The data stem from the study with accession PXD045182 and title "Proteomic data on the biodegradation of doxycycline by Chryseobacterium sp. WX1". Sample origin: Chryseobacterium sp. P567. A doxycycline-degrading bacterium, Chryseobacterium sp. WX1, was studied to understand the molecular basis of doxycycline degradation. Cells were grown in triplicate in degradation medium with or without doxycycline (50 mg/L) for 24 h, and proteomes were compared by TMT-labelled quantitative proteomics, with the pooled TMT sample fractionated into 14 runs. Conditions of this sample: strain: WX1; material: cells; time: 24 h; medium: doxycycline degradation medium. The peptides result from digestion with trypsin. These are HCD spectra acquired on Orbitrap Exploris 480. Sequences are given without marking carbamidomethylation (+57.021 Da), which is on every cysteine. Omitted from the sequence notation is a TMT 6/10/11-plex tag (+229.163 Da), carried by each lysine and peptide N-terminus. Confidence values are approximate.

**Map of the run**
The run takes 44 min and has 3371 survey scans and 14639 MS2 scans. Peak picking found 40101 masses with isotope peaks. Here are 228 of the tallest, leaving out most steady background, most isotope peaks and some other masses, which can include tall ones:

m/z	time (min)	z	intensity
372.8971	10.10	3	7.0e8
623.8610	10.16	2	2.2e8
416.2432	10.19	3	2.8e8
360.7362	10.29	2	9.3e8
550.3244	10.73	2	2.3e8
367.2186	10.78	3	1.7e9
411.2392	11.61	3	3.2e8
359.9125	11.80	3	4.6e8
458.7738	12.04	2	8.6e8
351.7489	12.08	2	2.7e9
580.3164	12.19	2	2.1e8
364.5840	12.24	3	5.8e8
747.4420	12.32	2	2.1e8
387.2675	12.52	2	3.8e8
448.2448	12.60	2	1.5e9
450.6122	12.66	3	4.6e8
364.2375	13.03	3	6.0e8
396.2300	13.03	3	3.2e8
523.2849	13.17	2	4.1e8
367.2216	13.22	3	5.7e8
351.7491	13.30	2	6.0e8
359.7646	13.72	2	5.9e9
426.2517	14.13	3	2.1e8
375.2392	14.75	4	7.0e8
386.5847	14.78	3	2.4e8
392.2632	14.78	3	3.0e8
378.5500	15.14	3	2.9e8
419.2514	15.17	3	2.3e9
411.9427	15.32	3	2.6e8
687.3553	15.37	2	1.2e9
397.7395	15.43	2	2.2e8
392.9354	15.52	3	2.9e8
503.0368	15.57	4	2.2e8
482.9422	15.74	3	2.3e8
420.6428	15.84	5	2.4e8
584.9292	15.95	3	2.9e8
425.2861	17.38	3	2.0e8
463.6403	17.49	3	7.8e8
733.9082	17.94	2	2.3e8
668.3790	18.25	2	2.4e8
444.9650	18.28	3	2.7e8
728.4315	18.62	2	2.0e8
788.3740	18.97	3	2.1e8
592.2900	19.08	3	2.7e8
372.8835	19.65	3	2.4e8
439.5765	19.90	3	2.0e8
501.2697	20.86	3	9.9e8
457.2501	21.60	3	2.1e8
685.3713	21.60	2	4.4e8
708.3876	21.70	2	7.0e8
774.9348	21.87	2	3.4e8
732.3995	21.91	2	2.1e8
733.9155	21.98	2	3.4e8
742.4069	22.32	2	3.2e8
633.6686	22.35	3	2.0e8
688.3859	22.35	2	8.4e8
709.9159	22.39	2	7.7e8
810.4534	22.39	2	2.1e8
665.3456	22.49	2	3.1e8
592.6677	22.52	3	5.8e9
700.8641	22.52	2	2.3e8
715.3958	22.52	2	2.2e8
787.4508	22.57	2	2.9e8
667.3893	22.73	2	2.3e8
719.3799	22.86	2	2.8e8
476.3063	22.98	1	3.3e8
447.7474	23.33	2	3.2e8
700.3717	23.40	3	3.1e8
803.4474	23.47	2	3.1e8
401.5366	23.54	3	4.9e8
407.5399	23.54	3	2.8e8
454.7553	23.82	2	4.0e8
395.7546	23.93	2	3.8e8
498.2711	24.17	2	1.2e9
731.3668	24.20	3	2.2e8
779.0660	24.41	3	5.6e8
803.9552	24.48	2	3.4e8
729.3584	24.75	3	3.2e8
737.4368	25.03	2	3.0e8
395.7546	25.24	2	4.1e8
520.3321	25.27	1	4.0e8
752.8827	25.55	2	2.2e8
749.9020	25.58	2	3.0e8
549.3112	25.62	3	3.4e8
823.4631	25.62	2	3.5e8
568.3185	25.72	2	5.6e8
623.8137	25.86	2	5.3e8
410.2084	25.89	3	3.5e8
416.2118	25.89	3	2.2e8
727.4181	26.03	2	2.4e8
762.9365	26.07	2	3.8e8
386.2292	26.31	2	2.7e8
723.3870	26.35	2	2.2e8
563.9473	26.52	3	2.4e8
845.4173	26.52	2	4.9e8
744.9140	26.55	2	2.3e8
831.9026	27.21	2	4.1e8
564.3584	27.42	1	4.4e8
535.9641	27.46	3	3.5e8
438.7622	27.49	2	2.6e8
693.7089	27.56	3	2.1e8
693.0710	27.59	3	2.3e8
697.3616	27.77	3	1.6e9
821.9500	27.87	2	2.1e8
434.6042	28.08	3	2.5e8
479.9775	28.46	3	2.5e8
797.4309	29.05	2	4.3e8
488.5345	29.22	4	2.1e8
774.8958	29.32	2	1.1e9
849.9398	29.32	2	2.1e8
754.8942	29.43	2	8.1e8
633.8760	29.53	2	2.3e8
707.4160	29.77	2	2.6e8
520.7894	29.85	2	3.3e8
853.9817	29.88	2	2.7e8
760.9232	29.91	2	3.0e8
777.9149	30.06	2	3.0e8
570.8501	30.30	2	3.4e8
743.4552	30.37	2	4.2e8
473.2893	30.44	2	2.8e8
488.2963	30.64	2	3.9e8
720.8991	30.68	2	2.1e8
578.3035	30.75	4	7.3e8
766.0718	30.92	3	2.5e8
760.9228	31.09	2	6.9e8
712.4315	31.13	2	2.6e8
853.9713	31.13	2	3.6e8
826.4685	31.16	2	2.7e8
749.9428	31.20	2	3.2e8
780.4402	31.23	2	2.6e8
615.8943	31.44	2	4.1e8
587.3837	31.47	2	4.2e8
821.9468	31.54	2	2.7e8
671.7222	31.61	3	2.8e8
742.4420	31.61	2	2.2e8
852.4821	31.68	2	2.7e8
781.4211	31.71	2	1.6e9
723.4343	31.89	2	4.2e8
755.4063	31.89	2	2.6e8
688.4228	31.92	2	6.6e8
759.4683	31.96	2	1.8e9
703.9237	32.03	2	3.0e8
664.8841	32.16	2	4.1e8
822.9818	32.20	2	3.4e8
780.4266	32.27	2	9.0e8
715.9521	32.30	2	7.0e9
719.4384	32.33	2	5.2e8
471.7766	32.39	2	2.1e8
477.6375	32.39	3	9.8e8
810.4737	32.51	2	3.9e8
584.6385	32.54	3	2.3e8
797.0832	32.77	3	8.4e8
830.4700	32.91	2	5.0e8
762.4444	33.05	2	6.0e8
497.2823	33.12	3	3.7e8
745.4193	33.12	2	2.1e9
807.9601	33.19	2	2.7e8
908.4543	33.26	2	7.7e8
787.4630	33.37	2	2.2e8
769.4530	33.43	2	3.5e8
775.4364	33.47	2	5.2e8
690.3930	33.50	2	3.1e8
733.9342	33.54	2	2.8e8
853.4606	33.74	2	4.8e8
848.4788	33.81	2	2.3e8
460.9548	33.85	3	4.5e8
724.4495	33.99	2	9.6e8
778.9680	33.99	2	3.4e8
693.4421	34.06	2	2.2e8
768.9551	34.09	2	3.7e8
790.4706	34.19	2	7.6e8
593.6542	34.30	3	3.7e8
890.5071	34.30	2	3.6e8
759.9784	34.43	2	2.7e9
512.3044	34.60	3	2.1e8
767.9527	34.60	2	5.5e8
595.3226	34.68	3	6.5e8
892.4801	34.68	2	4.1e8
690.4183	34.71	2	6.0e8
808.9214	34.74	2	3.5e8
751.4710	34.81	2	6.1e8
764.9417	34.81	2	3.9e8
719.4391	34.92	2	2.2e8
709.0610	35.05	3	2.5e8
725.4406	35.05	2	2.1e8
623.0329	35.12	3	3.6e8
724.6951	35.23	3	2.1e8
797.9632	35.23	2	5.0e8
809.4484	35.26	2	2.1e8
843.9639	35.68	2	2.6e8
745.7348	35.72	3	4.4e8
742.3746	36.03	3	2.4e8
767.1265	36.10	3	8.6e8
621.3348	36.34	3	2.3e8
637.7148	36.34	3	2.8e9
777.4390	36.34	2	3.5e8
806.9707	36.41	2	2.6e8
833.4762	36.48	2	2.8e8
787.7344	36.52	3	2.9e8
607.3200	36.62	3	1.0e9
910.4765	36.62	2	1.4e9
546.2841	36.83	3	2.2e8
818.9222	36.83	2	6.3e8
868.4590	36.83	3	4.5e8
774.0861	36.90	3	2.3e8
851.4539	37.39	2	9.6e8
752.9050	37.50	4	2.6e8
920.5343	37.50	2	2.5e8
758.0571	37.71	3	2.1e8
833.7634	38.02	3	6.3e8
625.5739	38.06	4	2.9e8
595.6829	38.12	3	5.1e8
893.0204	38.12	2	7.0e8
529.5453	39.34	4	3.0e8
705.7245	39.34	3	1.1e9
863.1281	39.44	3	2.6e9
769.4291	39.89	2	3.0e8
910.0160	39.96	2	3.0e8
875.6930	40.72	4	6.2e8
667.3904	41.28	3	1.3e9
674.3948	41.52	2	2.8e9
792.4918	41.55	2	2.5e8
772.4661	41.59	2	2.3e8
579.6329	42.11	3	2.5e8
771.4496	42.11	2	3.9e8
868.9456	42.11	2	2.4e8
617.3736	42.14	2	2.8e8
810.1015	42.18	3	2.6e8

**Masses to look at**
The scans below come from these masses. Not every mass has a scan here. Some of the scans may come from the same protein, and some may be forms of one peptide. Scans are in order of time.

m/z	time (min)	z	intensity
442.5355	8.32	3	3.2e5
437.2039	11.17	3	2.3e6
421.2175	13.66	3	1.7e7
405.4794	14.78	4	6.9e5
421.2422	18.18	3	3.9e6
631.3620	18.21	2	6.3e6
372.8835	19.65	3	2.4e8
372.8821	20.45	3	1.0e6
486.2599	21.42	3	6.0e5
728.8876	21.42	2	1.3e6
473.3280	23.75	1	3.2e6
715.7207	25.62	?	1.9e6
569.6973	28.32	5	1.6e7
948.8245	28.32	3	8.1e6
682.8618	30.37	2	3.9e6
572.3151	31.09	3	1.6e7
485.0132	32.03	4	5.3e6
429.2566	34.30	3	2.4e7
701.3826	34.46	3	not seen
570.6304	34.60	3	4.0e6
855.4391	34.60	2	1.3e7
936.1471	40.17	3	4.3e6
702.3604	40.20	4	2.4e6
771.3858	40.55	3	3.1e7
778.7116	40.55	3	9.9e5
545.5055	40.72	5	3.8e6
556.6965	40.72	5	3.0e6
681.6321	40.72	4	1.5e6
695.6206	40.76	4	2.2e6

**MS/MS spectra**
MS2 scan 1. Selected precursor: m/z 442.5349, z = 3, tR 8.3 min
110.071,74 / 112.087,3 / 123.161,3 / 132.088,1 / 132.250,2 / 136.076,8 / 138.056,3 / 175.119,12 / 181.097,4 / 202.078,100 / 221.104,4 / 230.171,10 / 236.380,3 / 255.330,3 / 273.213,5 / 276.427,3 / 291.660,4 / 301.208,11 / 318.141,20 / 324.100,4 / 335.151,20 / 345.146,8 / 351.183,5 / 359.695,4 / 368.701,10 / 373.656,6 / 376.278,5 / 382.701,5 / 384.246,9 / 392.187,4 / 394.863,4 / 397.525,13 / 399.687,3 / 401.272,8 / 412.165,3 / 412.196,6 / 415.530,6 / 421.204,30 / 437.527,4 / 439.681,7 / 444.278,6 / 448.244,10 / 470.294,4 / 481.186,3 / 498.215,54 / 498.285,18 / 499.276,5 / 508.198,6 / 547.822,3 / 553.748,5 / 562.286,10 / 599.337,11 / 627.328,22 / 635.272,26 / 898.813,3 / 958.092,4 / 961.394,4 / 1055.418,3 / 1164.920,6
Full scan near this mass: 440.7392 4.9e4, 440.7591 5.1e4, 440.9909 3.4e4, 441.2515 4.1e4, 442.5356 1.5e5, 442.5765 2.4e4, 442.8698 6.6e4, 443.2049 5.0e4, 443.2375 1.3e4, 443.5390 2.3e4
Peak labels: imm H = 110.07; y3+ = 498.22; p-CH4SO+++ = 421.20; y4+ = 635.27; b4-CH4SO+ = 627.33; y2+ = 335.15; y4++ = 318.14; b3-CH4SO+ = 498.29; y1+ = 175.12; b1+ = 301.21; b3+ = 562.29; b2+ = 448.24; intact tag = 230.17; b2-CH4SO+ = 384.25; imm Y = 136.08; y6++ = 439.68; y5-H2O++ = 373.66; a1+ = 273.21; int. YC = 324.10; y7-CH4SO+ = 961.39; y3-NH3+ = 481.19; imm R-NH3 = 112.09
Possible peptides:
1. AM(ox)NEHYCR | 0.99

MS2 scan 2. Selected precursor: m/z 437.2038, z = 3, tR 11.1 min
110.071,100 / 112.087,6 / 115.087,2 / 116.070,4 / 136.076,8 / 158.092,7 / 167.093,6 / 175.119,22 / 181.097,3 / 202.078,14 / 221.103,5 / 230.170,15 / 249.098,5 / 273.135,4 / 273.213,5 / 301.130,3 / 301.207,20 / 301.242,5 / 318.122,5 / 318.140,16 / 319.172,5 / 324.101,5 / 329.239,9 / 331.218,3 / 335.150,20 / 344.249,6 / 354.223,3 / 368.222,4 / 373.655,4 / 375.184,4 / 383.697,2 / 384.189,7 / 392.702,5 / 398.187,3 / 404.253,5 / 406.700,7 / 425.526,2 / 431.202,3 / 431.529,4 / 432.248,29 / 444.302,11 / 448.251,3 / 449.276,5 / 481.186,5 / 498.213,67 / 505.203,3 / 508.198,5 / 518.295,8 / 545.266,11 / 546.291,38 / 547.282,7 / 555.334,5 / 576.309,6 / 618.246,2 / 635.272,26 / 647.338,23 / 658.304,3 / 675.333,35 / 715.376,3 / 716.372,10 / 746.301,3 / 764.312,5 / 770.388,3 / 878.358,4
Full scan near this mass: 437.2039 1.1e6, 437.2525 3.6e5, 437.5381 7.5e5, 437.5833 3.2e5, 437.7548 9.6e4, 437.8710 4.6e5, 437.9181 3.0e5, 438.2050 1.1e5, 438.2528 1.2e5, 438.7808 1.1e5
Compared with scan 1, this peptide measures about 15.99 Da lighter. Shared peaks include scan 1's b1+, y1+, y2+, y3+, y4+ and y4++. Shifted by that mass: scan 1's b2+ to 432.25, b3+ to 546.29.
Peak labels: imm H = 110.07; y3+ = 498.21; b3+ = 546.29; b4+ = 675.33; b2+ = 432.25; y4+ = 635.27; a4+ = 647.34; y1+ = 175.12; y2+ = 335.15; b1+ = 301.21; y4++ = 318.14; intact tag = 230.17; imm Y = 136.08; a3+ = 518.30; b5++ = 406.70; y1-NH3+ = 158.09; imm R-NH3 = 112.09; y2-NH3+ = 318.12; a1+ = 273.21; a2+ = 404.25; y5+ = 764.31; y3-NH3+ = 481.19; int. YC = 324.10; p-NH3+++ = 431.53; y6+ = 878.36; int. HY-CO = 273.14; y5-H2O++ = 373.66; p-H2O+++ = 431.20; int. HY = 301.13; b4-NH3+ = 658.30; y5-H2O+ = 746.30; y7++ = 505.20; b5-NH3++ = 398.19; y4-NH3+ = 618.25
Possible peptides:
1. AMNEHYCR | 0.99

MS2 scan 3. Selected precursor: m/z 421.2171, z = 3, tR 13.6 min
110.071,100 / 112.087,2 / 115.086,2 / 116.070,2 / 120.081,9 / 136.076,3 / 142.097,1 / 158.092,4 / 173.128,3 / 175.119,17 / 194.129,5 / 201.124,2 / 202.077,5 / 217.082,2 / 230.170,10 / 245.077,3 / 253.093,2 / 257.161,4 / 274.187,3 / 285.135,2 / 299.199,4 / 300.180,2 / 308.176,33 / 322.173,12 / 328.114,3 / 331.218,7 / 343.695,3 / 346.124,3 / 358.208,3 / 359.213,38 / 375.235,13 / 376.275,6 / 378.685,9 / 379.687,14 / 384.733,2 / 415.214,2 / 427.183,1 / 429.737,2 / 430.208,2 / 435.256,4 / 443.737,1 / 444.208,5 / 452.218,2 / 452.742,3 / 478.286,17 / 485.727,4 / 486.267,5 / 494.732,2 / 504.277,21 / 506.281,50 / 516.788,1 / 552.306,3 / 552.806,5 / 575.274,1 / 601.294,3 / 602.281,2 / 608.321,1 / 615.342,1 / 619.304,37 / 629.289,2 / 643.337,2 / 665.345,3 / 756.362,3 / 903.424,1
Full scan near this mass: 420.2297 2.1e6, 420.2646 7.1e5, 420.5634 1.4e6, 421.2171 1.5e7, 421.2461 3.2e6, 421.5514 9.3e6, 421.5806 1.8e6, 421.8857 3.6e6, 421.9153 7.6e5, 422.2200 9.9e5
Peak labels: imm H = 110.07; b2+ = 506.28; b1+ = 359.21; y5+ = 619.30; y4+ = 504.28; y1+ = 175.12; a2+ = 478.29; b4++ = 379.69; y3+ = 375.24; b3++ = 322.17; intact tag = 230.17; imm F = 120.08; y6++ = 378.69; a1+ = 331.22; y4-H2O+ = 486.27; b5++ = 444.21; y1-NH3+ = 158.09; b6-H2O++ = 485.73; y2-NH3+ = 257.16; y6+ = 756.36; y2+ = 274.19; int. DE = 245.08; int. DET = 346.12; y5-H2O+ = 601.29; y3-NH3+ = 358.21; int. TV-CO = 173.13; int. DET-H2O = 328.11; int. HD = 253.09; int. TV = 201.12; p-H2O+++ = 415.21; imm R-NH3 = 112.09; b6++ = 494.73; b3+ = 643.34; y7++ = 452.22; int. FH = 285.14; y5-NH3+ = 602.28; int. DE-CO = 217.08; y7+ = 903.42; a3+ = 615.34
Possible peptides:
1. EFHDETVR | 0.99

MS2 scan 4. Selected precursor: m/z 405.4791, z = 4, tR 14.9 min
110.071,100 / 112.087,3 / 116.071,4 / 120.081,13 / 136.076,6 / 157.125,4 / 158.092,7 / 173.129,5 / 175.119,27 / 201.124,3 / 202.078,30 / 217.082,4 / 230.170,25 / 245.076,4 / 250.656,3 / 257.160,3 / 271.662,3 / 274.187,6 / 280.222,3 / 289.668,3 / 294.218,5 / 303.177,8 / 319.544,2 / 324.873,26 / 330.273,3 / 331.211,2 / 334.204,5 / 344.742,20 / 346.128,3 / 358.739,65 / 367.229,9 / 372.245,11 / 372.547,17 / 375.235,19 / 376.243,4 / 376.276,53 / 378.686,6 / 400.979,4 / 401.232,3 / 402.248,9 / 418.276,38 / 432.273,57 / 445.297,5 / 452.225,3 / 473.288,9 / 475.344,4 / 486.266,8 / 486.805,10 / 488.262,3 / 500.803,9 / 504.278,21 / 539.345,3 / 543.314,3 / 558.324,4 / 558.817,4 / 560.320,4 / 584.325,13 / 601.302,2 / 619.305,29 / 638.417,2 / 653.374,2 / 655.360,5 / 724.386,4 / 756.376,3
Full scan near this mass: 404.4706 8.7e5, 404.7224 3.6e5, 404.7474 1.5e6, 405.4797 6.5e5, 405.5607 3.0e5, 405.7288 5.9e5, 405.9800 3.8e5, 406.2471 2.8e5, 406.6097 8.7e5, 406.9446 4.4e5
Compared with scan 3, the neutral mass is about 357.26 Da heavier. Shared peaks include scan 3's y1+, y2+, y3+, y4+, y5+ and y6++. Moved by the same mass, divided by the ion's charge: that scan's b3++ to 500.80 (b4++ here).
Peak labels: imm H = 110.07; b2++ = 358.74; b3++ = 432.27; y5+ = 619.31; y1+ = 175.12; intact tag = 230.17; y4+ = 504.28; y3+ = 375.24; b5+++ = 372.55; imm F = 120.08; b4++ = 500.80; y4-H2O+ = 486.27; y1-NH3+ = 158.09; y6++ = 378.69; y2+ = 274.19; b4+++ = 334.20; int. TV-CO = 173.13; b1++ = 294.22; int. DE = 245.08; p-H2O++++ = 400.98; int. DE-CO = 217.08; y2-NH3+ = 257.16; int. TV = 201.12; imm R-NH3 = 112.09; p-H2O++++ M+1 = 401.23; int. DET = 346.13
Possible peptides:
1. KEFHDETVR | 0.99

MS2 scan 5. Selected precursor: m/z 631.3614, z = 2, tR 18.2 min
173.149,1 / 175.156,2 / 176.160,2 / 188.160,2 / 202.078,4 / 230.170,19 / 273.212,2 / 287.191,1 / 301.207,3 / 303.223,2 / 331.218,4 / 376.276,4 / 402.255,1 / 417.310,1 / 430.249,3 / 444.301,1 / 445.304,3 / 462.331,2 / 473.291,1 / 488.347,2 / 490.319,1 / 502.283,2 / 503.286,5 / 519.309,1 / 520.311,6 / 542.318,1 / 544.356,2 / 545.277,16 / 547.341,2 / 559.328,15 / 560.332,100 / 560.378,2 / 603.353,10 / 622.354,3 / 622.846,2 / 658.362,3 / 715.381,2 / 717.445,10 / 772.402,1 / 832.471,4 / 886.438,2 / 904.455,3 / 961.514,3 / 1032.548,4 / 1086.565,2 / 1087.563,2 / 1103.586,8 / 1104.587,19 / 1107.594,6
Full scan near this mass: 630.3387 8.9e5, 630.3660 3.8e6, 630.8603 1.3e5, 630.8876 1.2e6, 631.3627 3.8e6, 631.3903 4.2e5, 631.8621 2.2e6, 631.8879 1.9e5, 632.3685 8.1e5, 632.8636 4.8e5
Peak labels: intact tag = 230.17; b3+ = 545.28; y5+ = 717.45; y1+ = 376.28; y6+ = 832.47; b2+ = 430.25; b1+ = 301.21; y7+ = 961.51; p-H2O++ = 622.35; b4+ = 658.36; a1+ = 273.21; b7+ = 886.44; y3+ = 547.34; b5+ = 715.38; p-NH3++ = 622.85; y2-NH3+ = 473.29; b6+ = 772.40; y2+ = 490.32; a2+ = 402.26
Possible peptides:
1. AEDLGGNK | 0.99

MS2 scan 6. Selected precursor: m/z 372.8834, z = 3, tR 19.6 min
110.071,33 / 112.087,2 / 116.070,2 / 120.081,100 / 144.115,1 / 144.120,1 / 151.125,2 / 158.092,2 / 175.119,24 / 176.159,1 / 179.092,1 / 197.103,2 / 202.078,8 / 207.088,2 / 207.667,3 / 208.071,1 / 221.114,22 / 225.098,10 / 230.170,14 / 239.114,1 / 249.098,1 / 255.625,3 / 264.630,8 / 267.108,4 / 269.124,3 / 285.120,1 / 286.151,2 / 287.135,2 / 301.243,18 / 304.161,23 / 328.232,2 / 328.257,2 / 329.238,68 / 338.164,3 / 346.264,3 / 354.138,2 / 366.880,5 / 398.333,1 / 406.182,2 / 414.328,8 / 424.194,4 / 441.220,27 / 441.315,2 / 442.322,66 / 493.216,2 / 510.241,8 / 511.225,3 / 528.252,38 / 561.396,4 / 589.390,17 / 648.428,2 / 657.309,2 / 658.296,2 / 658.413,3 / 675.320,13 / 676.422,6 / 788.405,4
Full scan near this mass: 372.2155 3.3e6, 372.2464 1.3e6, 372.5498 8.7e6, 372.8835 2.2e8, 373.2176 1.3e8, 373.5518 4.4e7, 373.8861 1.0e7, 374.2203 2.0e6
Peak labels: imm F = 120.08; b1+ = 329.24; b2+ = 442.32; y4+ = 528.25; imm H = 110.07; y3+ = 441.22; y1+ = 175.12; y2+ = 304.16; y3++ = 221.11; a1+ = 301.24; b3+ = 589.39; intact tag = 230.17; y5+ = 675.32; int. SH = 225.10; y4++ = 264.63; y4-H2O+ = 510.24; a2+ = 414.33; b4+ = 676.42; p-H2O+++ = 366.88; y3-NH3+ = 424.19; y6+ = 788.41; a3+ = 561.40; int. HE = 267.11; y4-NH3+ = 511.23; b4-H2O+ = 658.41; y5++ = 338.16; y4-H2O++ = 255.63; imm R-NH3 = 112.09; y2-NH3+ = 287.14; y2-H2O+ = 286.15; int. SHE = 354.14; a4+ = 648.43; int. SH-CO = 197.10; y5-H2O+ = 657.31; y5-NH3+ = 658.30; int. SH-H2O = 207.09; y1-NH3+ = 158.09; int. HE-H2O = 249.10; int. HE-CO = 239.11
Possible peptides:
1. VIFSHER | 0.99

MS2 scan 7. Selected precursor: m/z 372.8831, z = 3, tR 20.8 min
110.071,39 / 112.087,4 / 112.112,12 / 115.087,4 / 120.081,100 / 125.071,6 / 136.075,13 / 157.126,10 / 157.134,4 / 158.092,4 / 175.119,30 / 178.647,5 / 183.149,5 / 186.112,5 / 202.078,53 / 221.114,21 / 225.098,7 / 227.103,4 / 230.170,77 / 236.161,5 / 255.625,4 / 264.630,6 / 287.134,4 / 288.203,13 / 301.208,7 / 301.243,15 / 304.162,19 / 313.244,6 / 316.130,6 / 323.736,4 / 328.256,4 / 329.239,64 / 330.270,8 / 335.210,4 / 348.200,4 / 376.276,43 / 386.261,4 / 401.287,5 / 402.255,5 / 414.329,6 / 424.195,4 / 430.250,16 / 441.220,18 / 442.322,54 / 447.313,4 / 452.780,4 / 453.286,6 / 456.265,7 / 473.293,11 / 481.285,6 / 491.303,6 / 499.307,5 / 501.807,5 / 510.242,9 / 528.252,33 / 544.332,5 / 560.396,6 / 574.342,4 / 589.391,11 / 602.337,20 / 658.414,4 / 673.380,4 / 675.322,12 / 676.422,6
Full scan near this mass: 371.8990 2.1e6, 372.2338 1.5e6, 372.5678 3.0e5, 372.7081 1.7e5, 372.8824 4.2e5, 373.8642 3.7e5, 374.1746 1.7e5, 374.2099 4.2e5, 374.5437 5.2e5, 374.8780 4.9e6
The same precursor as scan 6. Recurring here: scan 6's b4+, y1+, y2+, y3+, y3++, y4+, y4++ and y5+.
Peak labels: imm F = 120.08; intact tag = 230.17; b1+ = 329.24; b2+ = 442.32; imm H = 110.07; y4+ = 528.25; y1+ = 175.12; y3++ = 221.11; y2+ = 304.16; y3+ = 441.22; a1+ = 301.24; y5+ = 675.32; b3+ = 589.39; y4-H2O+ = 510.24; int. SH = 225.10; b4+ = 676.42; a2+ = 414.33; y4++ = 264.63; y4-H2O++ = 255.63; b4-H2O+ = 658.41; imm R-NH3 = 112.09; y1-NH3+ = 158.09; y3-NH3+ = 424.20; y2-NH3+ = 287.13
Possible peptides:
1. VIFSHER | 0.99

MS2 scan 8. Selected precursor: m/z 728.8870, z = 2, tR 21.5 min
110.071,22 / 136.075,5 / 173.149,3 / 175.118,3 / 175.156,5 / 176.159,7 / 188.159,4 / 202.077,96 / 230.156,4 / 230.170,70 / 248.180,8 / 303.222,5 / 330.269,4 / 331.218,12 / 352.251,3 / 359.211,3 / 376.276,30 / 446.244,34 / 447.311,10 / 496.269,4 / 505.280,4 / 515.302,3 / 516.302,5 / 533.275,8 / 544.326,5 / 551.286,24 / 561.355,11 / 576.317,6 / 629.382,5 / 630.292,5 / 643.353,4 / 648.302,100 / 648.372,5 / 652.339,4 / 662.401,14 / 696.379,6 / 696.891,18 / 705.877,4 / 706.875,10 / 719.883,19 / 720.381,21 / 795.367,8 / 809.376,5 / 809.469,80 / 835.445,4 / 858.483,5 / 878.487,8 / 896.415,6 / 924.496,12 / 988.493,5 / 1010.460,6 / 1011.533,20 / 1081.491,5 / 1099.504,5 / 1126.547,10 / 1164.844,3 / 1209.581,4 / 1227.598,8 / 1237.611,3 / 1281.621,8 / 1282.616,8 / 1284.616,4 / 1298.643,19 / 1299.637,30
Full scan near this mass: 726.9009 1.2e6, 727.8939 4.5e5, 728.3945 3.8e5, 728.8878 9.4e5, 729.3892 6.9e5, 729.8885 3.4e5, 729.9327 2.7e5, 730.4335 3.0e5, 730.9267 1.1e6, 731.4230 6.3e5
Peak labels: b4+ = 648.30; y5+ = 809.47; intact tag = 230.17; b2+ = 446.24; y1+ = 376.28; p-NH3++ = 720.38; y7+ = 1011.53; p-H2O++ = 719.88; y4+ = 662.40; b1+ = 331.22; y6+ = 924.50; y3+ = 561.36; y2+ = 447.31; y8+ = 1126.55; b5+ = 795.37; b3+ = 533.28; b7+ = 1010.46; b6+ = 896.42; a1+ = 303.22; b8+ = 1081.49; b4-H2O+ = 630.29; y3-NH3+ = 544.33; a3+ = 505.28
Possible peptides:
1. TDSN(deam)FTNAK | 0.99

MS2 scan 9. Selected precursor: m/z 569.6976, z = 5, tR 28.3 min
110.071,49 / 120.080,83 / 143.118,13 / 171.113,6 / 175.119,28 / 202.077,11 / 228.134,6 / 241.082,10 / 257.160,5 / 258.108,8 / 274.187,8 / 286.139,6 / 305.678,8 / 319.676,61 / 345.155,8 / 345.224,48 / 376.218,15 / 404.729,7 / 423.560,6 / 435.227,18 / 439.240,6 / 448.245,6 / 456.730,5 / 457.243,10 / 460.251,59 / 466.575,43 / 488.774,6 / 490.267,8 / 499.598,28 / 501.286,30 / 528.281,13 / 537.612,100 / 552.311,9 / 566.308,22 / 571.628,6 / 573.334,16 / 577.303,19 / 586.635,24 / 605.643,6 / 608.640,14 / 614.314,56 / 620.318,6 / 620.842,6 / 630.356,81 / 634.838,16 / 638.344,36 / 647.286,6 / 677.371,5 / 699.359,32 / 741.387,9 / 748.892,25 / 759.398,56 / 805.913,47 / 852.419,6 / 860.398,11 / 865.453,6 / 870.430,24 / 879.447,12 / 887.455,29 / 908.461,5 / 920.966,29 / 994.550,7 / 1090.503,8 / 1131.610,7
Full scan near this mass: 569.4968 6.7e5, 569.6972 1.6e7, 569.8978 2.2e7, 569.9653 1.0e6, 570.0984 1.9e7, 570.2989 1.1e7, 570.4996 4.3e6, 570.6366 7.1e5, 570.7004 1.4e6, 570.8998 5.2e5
Peak labels: b13+++ = 537.61; imm F = 120.08; y6+ = 630.36; b4++ = 319.68; y4+ = 460.25; y7+ = 759.40; imm H = 110.07; y3+ = 345.22; b13++ = 805.91; b11+++ = 466.58; b4+ = 638.34; b11++ = 699.36; b3+ = 501.29; y8+ = 887.46; b15-H2O++ = 920.97; b12+++ = 499.60; y1+ = 175.12; b12++ = 748.89; y8-NH3+ = 870.43; b14+++ = 586.64; b9++ = 566.31; y8-H2O++ = 435.23; b10++ = 634.84; y5+ = 573.33; b5++ = 376.22; int. IG-CO = 143.12; b14++ = 879.45; y7-H2O+ = 741.39; y2+ = 274.19; int. QE = 258.11; b8+ = 994.55; b6++ = 404.73; b9+ = 1131.61; b10+++ = 423.56; int. VQ = 228.13; b7-H2O++ = 439.24; int. IG = 171.11; b8-H2O++ = 488.77; b7++ = 448.25; b15+++ = 620.32; int. GLD = 286.14; y2-NH3+ = 257.16
Possible peptides:
1. AAEHIGSVHHEVNFTVQEGLDAVR | 0.99

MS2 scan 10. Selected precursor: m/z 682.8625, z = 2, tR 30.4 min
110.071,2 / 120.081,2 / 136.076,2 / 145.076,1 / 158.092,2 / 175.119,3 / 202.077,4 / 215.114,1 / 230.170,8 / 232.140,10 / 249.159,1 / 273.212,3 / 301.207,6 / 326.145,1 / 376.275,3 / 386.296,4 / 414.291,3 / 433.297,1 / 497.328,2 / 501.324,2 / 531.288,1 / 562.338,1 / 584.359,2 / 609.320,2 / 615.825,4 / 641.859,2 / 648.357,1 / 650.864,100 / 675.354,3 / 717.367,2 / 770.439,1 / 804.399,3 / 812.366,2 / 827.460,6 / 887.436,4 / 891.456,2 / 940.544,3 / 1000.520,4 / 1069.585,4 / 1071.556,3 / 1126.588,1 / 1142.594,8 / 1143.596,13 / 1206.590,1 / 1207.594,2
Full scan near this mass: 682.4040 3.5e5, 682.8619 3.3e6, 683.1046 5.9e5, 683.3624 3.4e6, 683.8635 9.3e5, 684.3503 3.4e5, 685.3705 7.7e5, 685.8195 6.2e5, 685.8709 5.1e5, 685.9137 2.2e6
Peak labels: p-CH4SO++ = 650.86; y2+ = 232.14; intact tag = 230.17; b6-CH4SO+ = 827.46; b1+ = 301.21; y9-CH4SO+ = 1000.52; y8-CH4SO+ = 887.44; a2+ = 386.30; b8-CH4SO+ = 1069.59; b2+ = 414.29; y1+ = 175.12; a1+ = 273.21; y7+ = 804.40; b7-CH4SO+ = 940.54; y6+ = 717.37; b6+ = 891.46; y1-NH3+ = 158.09; b4-CH4SO+ = 584.36; b3-CH4SO+ = 497.33; y2-NH3+ = 215.11; b5-CH4SO+ = 770.44; y5+ = 531.29; b4+ = 648.36
Possible peptides:
1. ALM(ox)SWGIEGR | 0.99

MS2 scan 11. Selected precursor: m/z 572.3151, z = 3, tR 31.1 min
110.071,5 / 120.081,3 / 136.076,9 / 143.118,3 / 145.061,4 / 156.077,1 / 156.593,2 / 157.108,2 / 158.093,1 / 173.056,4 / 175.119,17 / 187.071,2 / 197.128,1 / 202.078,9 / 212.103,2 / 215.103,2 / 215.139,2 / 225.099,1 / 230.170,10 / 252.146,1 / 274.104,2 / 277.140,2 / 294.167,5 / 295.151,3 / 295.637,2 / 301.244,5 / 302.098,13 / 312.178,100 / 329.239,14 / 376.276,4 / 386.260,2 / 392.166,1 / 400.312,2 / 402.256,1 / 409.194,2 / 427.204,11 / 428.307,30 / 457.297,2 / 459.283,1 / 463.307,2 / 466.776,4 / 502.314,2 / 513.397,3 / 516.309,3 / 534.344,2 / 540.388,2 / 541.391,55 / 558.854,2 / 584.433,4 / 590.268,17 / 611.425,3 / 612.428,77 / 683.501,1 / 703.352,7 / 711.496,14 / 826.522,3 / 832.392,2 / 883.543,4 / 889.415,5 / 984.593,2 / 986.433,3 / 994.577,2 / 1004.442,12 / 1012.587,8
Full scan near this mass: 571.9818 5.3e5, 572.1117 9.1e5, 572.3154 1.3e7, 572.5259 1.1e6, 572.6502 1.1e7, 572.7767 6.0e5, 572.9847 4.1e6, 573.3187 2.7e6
Peak labels: y2+ = 312.18; b4+ = 612.43; b3+ = 541.39; b2+ = 428.31; y4+ = 590.27; y1+ = 175.12; b5+ = 711.50; b1+ = 329.24; int. N(deam)GE = 302.10; y8+ = 1004.44; y3+ = 427.20; intact tag = 230.17; imm Y = 136.08; b8+ = 1012.59; y5+ = 703.35; y2-H2O+ = 294.17; imm H = 110.07; y7+ = 889.42; a1+ = 301.24; int. N(deam)G-CO = 145.06; b7+ = 883.54; int. N(deam)G = 173.06; a4+ = 584.43; y8-H2O+ = 986.43; b6+ = 826.52; a3+ = 513.40; y2-NH3+ = 295.15; a2+ = 400.31; int. VN(deam) = 215.10; y6+ = 832.39; b8-H2O+ = 994.58; a8+ = 984.59; y3-H2O+ = 409.19; y2++ = 156.59; int. GE = 187.07; y4++ = 295.64; y1-H2O+ = 157.11; a5+ = 683.50; y1-NH3+ = 158.09
Possible peptides:
1. VVLAVN(deam)GEIYN(deam)HR | 0.99

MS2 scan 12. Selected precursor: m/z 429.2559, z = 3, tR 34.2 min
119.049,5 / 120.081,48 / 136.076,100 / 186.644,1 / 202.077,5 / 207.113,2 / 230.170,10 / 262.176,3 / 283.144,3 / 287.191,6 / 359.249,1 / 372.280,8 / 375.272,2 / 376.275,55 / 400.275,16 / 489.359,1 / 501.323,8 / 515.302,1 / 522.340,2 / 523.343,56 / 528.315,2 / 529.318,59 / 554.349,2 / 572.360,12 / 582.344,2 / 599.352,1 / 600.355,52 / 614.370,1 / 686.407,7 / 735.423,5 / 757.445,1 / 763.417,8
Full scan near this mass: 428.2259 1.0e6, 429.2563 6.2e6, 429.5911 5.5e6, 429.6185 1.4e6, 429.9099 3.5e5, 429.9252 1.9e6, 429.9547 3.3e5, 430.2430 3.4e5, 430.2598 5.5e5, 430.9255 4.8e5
Peak labels: imm Y = 136.08; b3+ = 529.32; y2+ = 523.34; y1+ = 376.28; b4+ = 600.36; imm F = 120.08; b2+ = 400.28; a4+ = 572.36; intact tag = 230.17; a3+ = 501.32; b5+ = 763.42; a2+ = 372.28; y3+ = 686.41; b1+ = 287.19; a5+ = 735.42; y2++ = 262.18; b4-H2O+ = 582.34; y4+ = 757.45; y1-NH3+ = 359.25
Possible peptides:
1. GIEAYFK | 0.99

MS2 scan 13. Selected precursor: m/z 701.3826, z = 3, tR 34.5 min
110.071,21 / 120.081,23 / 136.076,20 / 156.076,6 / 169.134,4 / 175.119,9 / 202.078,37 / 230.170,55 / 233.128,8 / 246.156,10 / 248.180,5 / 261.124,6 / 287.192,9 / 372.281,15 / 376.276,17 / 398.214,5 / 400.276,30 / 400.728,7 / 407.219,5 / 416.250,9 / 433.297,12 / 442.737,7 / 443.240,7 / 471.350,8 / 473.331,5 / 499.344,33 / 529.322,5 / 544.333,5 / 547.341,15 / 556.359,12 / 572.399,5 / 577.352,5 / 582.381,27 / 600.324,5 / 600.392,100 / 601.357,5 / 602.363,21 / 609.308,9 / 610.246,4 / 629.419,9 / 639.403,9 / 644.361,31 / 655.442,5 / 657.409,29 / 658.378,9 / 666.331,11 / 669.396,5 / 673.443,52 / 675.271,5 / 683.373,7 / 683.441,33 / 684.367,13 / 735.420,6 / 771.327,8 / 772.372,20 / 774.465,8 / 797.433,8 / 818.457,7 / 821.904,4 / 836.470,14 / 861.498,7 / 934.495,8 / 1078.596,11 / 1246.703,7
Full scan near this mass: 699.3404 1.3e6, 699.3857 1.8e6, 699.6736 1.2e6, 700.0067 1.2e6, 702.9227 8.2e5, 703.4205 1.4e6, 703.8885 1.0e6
Peak labels: intact tag = 230.17; imm Y = 136.08; y1+ = 376.28; y3+ = 547.34; b6+ = 836.47; y11++ = 684.37; y2+ = 433.30; b8+ = 1078.60; y6+ = 774.47; b6-H2O+ = 818.46; y7+ = 861.50; b5+ = 735.42; b3+ = 577.35
Possible peptides:
1. YLAGTTLEYSGGLNGK | 0.90

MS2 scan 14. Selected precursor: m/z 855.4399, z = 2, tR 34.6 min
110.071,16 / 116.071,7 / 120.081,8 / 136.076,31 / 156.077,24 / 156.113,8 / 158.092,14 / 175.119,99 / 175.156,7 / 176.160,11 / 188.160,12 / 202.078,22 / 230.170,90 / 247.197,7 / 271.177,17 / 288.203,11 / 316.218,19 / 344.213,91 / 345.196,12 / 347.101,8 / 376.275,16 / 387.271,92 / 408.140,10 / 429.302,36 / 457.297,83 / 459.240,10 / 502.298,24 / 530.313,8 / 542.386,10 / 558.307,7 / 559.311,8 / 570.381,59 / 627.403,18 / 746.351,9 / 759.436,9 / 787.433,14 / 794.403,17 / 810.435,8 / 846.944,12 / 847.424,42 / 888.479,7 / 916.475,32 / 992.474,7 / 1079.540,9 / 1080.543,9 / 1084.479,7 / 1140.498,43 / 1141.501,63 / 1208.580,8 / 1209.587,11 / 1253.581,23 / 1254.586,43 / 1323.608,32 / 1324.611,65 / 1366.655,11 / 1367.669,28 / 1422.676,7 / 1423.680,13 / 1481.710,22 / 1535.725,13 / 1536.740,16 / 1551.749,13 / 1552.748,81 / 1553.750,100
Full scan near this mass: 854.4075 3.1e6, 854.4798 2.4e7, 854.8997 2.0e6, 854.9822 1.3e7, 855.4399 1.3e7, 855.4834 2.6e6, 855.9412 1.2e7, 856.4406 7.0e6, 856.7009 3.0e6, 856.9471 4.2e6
Peak labels: y1+ = 175.12; y3+ = 387.27; b1+ = 344.21; intact tag = 230.17; b2+ = 457.30; b3+ = 570.38; y9+ = 1140.50; a2+ = 429.30; b9+ = 1323.61; b6+ = 916.48; imm Y = 136.08; y4+ = 502.30; y10+ = 1253.58; a1+ = 316.22; b4+ = 627.40; y2-NH3+ = 271.18; y6+ = 794.40; b5+ = 787.43; y1-NH3+ = 158.09; y11+ = 1366.66; b8+ M+1 = 1209.59; y2+ = 288.20; a3+ = 542.39; int. YED = 408.14; b7+ M+1 = 1080.54; a5+ = 759.44; b7+ = 1079.54; b8+ = 1208.58; int. GCE = 347.10; a6+ = 888.48; b10+ = 1422.68
Possible peptides:
1. NLIGCEYEDVLR | 0.99

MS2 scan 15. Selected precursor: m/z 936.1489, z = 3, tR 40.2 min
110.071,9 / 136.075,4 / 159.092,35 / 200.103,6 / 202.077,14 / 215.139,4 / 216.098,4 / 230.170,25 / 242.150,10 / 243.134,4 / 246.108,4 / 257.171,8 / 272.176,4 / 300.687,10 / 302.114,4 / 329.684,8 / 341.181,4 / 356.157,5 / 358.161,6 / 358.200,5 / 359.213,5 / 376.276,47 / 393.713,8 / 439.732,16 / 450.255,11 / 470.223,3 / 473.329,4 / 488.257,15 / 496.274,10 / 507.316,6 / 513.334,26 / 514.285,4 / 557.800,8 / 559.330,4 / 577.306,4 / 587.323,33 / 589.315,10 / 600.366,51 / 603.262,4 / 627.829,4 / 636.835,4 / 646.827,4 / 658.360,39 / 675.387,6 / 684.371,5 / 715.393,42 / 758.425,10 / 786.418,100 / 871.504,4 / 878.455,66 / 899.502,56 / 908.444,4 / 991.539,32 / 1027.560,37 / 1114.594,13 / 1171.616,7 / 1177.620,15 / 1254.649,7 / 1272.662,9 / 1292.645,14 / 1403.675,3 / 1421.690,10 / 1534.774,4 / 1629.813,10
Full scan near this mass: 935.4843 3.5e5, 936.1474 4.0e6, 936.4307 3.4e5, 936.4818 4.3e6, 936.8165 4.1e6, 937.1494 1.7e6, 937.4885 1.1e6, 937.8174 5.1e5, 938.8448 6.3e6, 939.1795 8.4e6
Peak labels: b5+ = 786.42; y5+ = 878.46; b6+ = 899.50; y3+ = 600.37; y1+ = 376.28; y4+ = 715.39; b4+ = 658.36; b7+ = 1027.56; imm W = 159.09; b3+ = 587.32; y6+ = 991.54; y2+ = 513.33; intact tag = 230.17; y5++ = 439.73; y7+ = 1177.62; b2+ = 488.26; y8+ = 1292.65; b8+ = 1114.59; b13+ = 1629.81; a5+ = 758.43; y6++ = 496.27; int. QI = 242.15; y3++ = 300.69; y9+ = 1421.69; y7++ = 589.32; imm H = 110.07; b10+ = 1272.66; y2++ = 257.17; b10-H2O+ = 1254.65; b9+ = 1171.62; int. AQ = 200.10; int. LED = 358.16; y4++ = 358.20; b1+ = 359.21; y10+ = 1534.77; a6+ = 871.50; int. SGT = 246.11; int. TL = 215.14; imm Y = 136.08; a3+ = 559.33; int. DW = 302.11; y8++ = 646.83; int. QS = 216.10; int. LE = 243.13; y9-H2O+ = 1403.68
Possible peptides:
1. EEVAQIQSGTLEDWLYDSHK | 0.99

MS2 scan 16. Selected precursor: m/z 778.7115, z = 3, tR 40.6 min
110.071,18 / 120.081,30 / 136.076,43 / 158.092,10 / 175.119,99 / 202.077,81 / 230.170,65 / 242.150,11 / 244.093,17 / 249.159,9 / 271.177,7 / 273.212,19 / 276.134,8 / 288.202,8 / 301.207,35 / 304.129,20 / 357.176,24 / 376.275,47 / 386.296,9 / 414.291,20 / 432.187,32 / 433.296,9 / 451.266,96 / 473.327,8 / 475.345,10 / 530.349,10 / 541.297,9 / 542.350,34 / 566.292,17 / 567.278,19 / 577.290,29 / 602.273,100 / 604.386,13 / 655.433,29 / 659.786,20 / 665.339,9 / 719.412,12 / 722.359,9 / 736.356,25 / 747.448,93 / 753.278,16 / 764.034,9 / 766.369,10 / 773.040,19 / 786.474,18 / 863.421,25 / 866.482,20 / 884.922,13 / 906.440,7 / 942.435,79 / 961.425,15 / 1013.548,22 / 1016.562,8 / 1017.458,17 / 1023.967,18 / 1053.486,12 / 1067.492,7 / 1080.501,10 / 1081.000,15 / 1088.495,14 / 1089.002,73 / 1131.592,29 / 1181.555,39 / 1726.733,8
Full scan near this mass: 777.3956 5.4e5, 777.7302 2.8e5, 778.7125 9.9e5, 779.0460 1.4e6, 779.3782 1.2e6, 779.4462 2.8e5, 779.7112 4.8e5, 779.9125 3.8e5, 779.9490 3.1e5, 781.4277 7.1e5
Peak labels: y1+ = 175.12; y3+ = 451.27; intact tag = 230.17; imm Y = 136.08; y10+ = 1181.56; b1+ = 301.21; b3+ = 542.35; imm F = 120.08; b4+ = 655.43; y7+ = 863.42; b2+ = 414.29; y11++ = 659.79; p-NH3+++ = 773.04; a1+ = 273.21; b5+ = 786.47; y17++ = 1017.46; y4+ = 566.29; y1-NH3+ = 158.09; y6+ = 766.37; a2+ = 386.30; b7+ = 1016.56; y2+ = 288.20; y2-NH3+ = 271.18
Possible peptides:
1. AIQLMTEDGFNPAEDYIR and a sodium ion in place of a proton (+21.982 Da), position not fixed by the fragments | 0.90

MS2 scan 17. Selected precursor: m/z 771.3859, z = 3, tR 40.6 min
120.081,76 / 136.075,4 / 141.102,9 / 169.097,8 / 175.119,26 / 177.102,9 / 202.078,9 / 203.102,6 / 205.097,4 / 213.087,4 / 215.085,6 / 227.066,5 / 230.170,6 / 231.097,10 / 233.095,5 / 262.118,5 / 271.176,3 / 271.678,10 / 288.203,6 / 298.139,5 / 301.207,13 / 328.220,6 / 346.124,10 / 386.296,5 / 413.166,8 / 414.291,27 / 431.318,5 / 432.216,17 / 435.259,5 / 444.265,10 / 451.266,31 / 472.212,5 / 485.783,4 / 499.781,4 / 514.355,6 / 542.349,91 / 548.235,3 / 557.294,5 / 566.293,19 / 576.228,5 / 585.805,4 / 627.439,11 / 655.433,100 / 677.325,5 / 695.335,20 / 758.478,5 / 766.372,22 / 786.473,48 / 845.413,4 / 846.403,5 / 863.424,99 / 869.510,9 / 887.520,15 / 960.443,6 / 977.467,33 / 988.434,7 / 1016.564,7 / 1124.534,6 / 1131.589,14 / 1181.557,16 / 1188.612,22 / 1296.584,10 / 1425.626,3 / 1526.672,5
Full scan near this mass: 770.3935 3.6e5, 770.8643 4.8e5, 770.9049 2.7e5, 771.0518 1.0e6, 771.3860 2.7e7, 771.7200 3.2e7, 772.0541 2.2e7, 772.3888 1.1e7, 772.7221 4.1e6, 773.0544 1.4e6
Relative to scan 16, the neutral mass is about 21.98 Da lighter. Shared peaks include scan 16's b7+, y1+, y2+, y3+, y4+, y6+, y7+ and y10+.
Peak labels: b4+ = 655.43; y7+ = 863.42; b3+ = 542.35; imm F = 120.08; b5+ = 786.47; y8+ = 977.47; y3+ = 451.27; b2+ = 414.29; y1+ = 175.12; b9+ = 1188.61; y6+ = 766.37; y5+ = 695.34; y4+ = 566.29; y7++ = 432.22; y10+ = 1181.56; b6+ = 887.52; b8+ = 1131.59; b1+ = 301.21; a4+ = 627.44; int. TED = 346.12; y11+ = 1296.58; int. TE = 231.10; int. GF-CO = 177.10; int. PA-CO = 141.10; b6-H2O+ = 869.51; int. PAED = 413.17; int. PA = 169.10; b7+ = 1016.56; y9+ = 1124.53; intact tag = 230.17; int. TE-CO = 203.10; a3+ = 514.36; y8-NH3+ = 960.44; y2+ = 288.20; int. MT-H2O = 215.09; a5+ = 758.48; y5-H2O+ = 677.33; int. PAE = 298.14; a2+ = 386.30; int. MT = 233.10; int. PAEDY = 576.23; y7-NH3+ = 846.40; int. FN = 262.12; y13+ = 1526.67; int. GF = 205.10; y7-H2O+ = 845.41; int. TE-H2O = 213.09; imm Y = 136.08; y12+ = 1425.63; y2-NH3+ = 271.18
Possible peptides:
1. AIQLMTEDGFNPAEDYIR | 0.99

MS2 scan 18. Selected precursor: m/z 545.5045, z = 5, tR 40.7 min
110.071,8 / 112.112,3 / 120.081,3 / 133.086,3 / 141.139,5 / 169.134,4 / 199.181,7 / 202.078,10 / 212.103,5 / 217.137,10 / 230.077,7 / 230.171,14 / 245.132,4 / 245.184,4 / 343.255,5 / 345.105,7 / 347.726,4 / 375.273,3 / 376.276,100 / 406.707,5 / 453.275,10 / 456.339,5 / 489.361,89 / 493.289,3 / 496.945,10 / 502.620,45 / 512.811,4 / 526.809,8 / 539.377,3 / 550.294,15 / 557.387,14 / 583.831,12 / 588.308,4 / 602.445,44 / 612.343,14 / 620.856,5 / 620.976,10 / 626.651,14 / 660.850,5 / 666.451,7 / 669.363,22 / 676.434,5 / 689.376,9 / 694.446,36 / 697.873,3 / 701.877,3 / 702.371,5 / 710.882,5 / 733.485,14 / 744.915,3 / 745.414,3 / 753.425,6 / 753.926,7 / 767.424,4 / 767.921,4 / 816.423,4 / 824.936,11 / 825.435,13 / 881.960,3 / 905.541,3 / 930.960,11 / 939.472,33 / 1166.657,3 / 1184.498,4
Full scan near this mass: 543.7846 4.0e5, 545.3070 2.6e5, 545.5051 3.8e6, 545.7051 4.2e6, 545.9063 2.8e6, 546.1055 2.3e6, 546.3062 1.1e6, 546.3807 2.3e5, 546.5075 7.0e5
Peak labels: y1+ = 376.28; y2+ = 489.36; y3+ = 602.45; b4+ = 694.45; b15++ = 939.47; b10++ = 669.36; y4+ = 733.49; b3+ = 557.39; b9++ = 612.34; intact tag = 230.17; b13++ M+1 = 825.44; b8++ = 583.83; b15-NH3++ = 930.96; b13++ = 824.94; b6++ = 453.28; int. IM-CO = 217.14; imm H = 110.07; b7++ = 526.81; int. DN = 230.08; int. DND = 345.11; a4+ = 666.45; b11-NH3++ = 702.37; b11++ = 710.88; b10-NH3++ = 660.85; b1+ = 343.26; b2+ = 456.34; b4-H2O+ = 676.43; int. PN = 212.10; b13-NH3++ = 816.42; b12++ M+1 = 767.92; b4++ = 347.73; y2++ = 245.18; b12++ = 767.42; int. IM = 245.13; b11-H2O++ = 701.88; b14++ = 881.96; b8+ = 1166.66; imm F = 120.08; b6+ = 905.54; b3-H2O+ = 539.38
Possible peptides:
1. IITHPNFNGNT(-h2o)LDNDIMLIK | 0.90

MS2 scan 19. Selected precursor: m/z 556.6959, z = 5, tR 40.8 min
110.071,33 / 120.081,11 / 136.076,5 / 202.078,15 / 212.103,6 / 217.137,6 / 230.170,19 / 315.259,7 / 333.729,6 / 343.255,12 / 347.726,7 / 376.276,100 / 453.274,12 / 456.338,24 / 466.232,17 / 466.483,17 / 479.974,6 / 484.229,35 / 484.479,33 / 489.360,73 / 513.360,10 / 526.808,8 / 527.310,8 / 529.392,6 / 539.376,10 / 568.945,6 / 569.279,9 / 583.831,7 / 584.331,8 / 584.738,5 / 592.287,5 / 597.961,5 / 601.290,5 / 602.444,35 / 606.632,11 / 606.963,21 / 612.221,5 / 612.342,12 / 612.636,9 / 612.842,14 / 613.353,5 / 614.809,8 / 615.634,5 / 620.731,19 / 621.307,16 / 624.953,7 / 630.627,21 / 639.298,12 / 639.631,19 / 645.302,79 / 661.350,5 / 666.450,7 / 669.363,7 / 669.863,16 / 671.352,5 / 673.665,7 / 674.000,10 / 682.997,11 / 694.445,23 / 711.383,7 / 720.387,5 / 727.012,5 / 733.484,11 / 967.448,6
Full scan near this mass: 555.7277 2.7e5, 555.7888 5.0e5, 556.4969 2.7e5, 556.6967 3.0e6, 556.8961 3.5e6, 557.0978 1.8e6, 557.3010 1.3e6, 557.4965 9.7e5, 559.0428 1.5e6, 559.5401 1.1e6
Against scan 18, this peptide measures about 55.96 Da heavier. Shared peaks include that scan's b7++, b8++, b9++, b10++, y1+, y2+, y3+ and y4+. Shifted by that mass, divided by the ion's charge: that scan's b15++ to 967.45.
Peak labels: y1+ = 376.28; y2+ = 489.36; y3+ = 602.44; imm H = 110.07; b2+ = 456.34; b4+ = 694.45; intact tag = 230.17; b9++ M+1 = 612.84; b1+ = 343.26; b6++ = 453.27; b9++ = 612.34; y4+ = 733.48; imm F = 120.08; b3-H2O+ = 539.38; y8++ = 614.81; b7++ M+1 = 527.31; b7++ = 526.81; b8++ M+1 = 584.33; a1+ = 315.26; a4+ = 666.45; b4++ = 347.73; b10++ = 669.36; b8++ = 583.83; a3+ = 529.39; int. PN = 212.10; b15++ = 967.45; y9++ = 671.35
Possible peptides:
1. IITHPNFNGNTLDNDIMLIK plus a calcium ion in place of two protons (+37.947 Da), site not determined | 0.90

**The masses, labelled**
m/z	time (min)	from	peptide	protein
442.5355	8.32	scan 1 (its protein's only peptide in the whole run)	AM(ox)NEHYCR	XRE family transcriptional regulator (A0A411DK35) (rests on one peptide)
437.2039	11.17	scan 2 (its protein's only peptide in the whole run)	AMNEHYCR	XRE family transcriptional regulator (A0A411DK35) (rests on one peptide)
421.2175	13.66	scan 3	EFHDETVR	asparagine synthase (glutamine-hydrolyzing) (A0A411DQ89)
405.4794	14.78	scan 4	KEFHDETVR	asparagine synthase (glutamine-hydrolyzing) (A0A411DQ89)
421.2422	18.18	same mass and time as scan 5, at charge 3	AEDLGGNK	S1/P1 Nuclease (A0A411DMY0)
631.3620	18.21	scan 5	AEDLGGNK	S1/P1 Nuclease (A0A411DMY0)
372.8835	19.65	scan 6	VIFSHER	asparagine synthase (glutamine-hydrolyzing) (A0A411DQ89)
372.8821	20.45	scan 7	VIFSHER	asparagine synthase (glutamine-hydrolyzing) (A0A411DQ89)
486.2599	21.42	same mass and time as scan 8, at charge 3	TDSN(deam)FTNAK	Bifunctional aspartate kinase/homoserine dehydrogenase I (A0AAD0YWK1)
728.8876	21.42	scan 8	TDSN(deam)FTNAK	Bifunctional aspartate kinase/homoserine dehydrogenase I (A0AAD0YWK1)
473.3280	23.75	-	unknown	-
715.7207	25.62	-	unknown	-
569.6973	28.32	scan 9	AAEHIGSVHHEVNFTVQEGLDAVR	asparagine synthase (glutamine-hydrolyzing) (A0A411DQ89)
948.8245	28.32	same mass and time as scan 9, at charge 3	AAEHIGSVHHEVNFTVQEGLDAVR	asparagine synthase (glutamine-hydrolyzing) (A0A411DQ89)
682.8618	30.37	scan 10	ALM(ox)SWGIEGR	asparagine synthase (glutamine-hydrolyzing) (A0A411DQ89)
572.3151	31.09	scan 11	VVLAVN(deam)GEIYN(deam)HR	asparagine synthase (glutamine-hydrolyzing) (A0A411DQ89)
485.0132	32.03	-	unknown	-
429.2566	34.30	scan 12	GIEAYFK	lepA
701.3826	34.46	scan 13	YLAGTTLEYSGGLNGK	Iron-sulfur cluster assembly accessory protein (A0A1Z3W6M3)
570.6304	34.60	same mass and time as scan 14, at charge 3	NLIGCEYEDVLR	lepA
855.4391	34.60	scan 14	NLIGCEYEDVLR	lepA
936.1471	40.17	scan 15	EEVAQIQSGTLEDWLYDSHK	S1/P1 Nuclease (A0A411DMY0)
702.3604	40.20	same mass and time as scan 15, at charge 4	EEVAQIQSGTLEDWLYDSHK	S1/P1 Nuclease (A0A411DMY0)
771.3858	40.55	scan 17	AIQLMTEDGFNPAEDYIR	Iron-sulfur cluster assembly accessory protein (A0A1Z3W6M3)
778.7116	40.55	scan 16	AIQLMTEDGFNPAEDYIR plus a sodium ion in place of a proton (+21.982 Da), site not determined	Iron-sulfur cluster assembly accessory protein (A0A1Z3W6M3)
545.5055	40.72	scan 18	IITHPNFNGNT(-h2o)LDNDIMLIK	Trypsin (P00761) of Sus scrofa, a contaminant
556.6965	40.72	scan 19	IITHPNFNGNTLDNDIMLIK plus a calcium ion in place of two protons (+37.947 Da), site not determined	Trypsin (P00761) of Sus scrofa, a contaminant
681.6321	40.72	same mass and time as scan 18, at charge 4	IITHPNFNGNT(-h2o)LDNDIMLIK	Trypsin (P00761) of Sus scrofa, a contaminant
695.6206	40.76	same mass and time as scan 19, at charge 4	IITHPNFNGNTLDNDIMLIK + a calcium ion in place of two protons (+37.947 Da) (site open)	Trypsin (P00761) of Sus scrofa, a contaminant

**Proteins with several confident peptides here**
- Scans 3, 4, 6, 7, 9, 10 and 11: 6 peptides of asparagine synthase (glutamine-hydrolyzing) (EU348_15350, A0A411DQ89, Chryseobacterium indologenes). These scans cover residues 44-50, 70-82, 287-310, 368-376 and 392-401 of its 555 residues.
- Scans 5 and 15: 2 peptides of S1/P1 Nuclease (EU348_11205, A0A411DMY0, Chryseobacterium indologenes). These scans cover residues 150-157 and 198-217 of its 263 residues.
- Scans 12 and 14: 2 peptides of Elongation factor 4 (lepA, A0A411DS79, Chryseobacterium indologenes). These scans cover residues 148-159 and 204-210 of its 598 residues.
- Scans 13, 16 and 17: 2 peptides of Iron-sulfur cluster assembly accessory protein (EG352_15670, A0A1Z3W6M3, Chryseobacterium indologenes). These scans cover residues 12-29 and 73-88 of its 109 residues.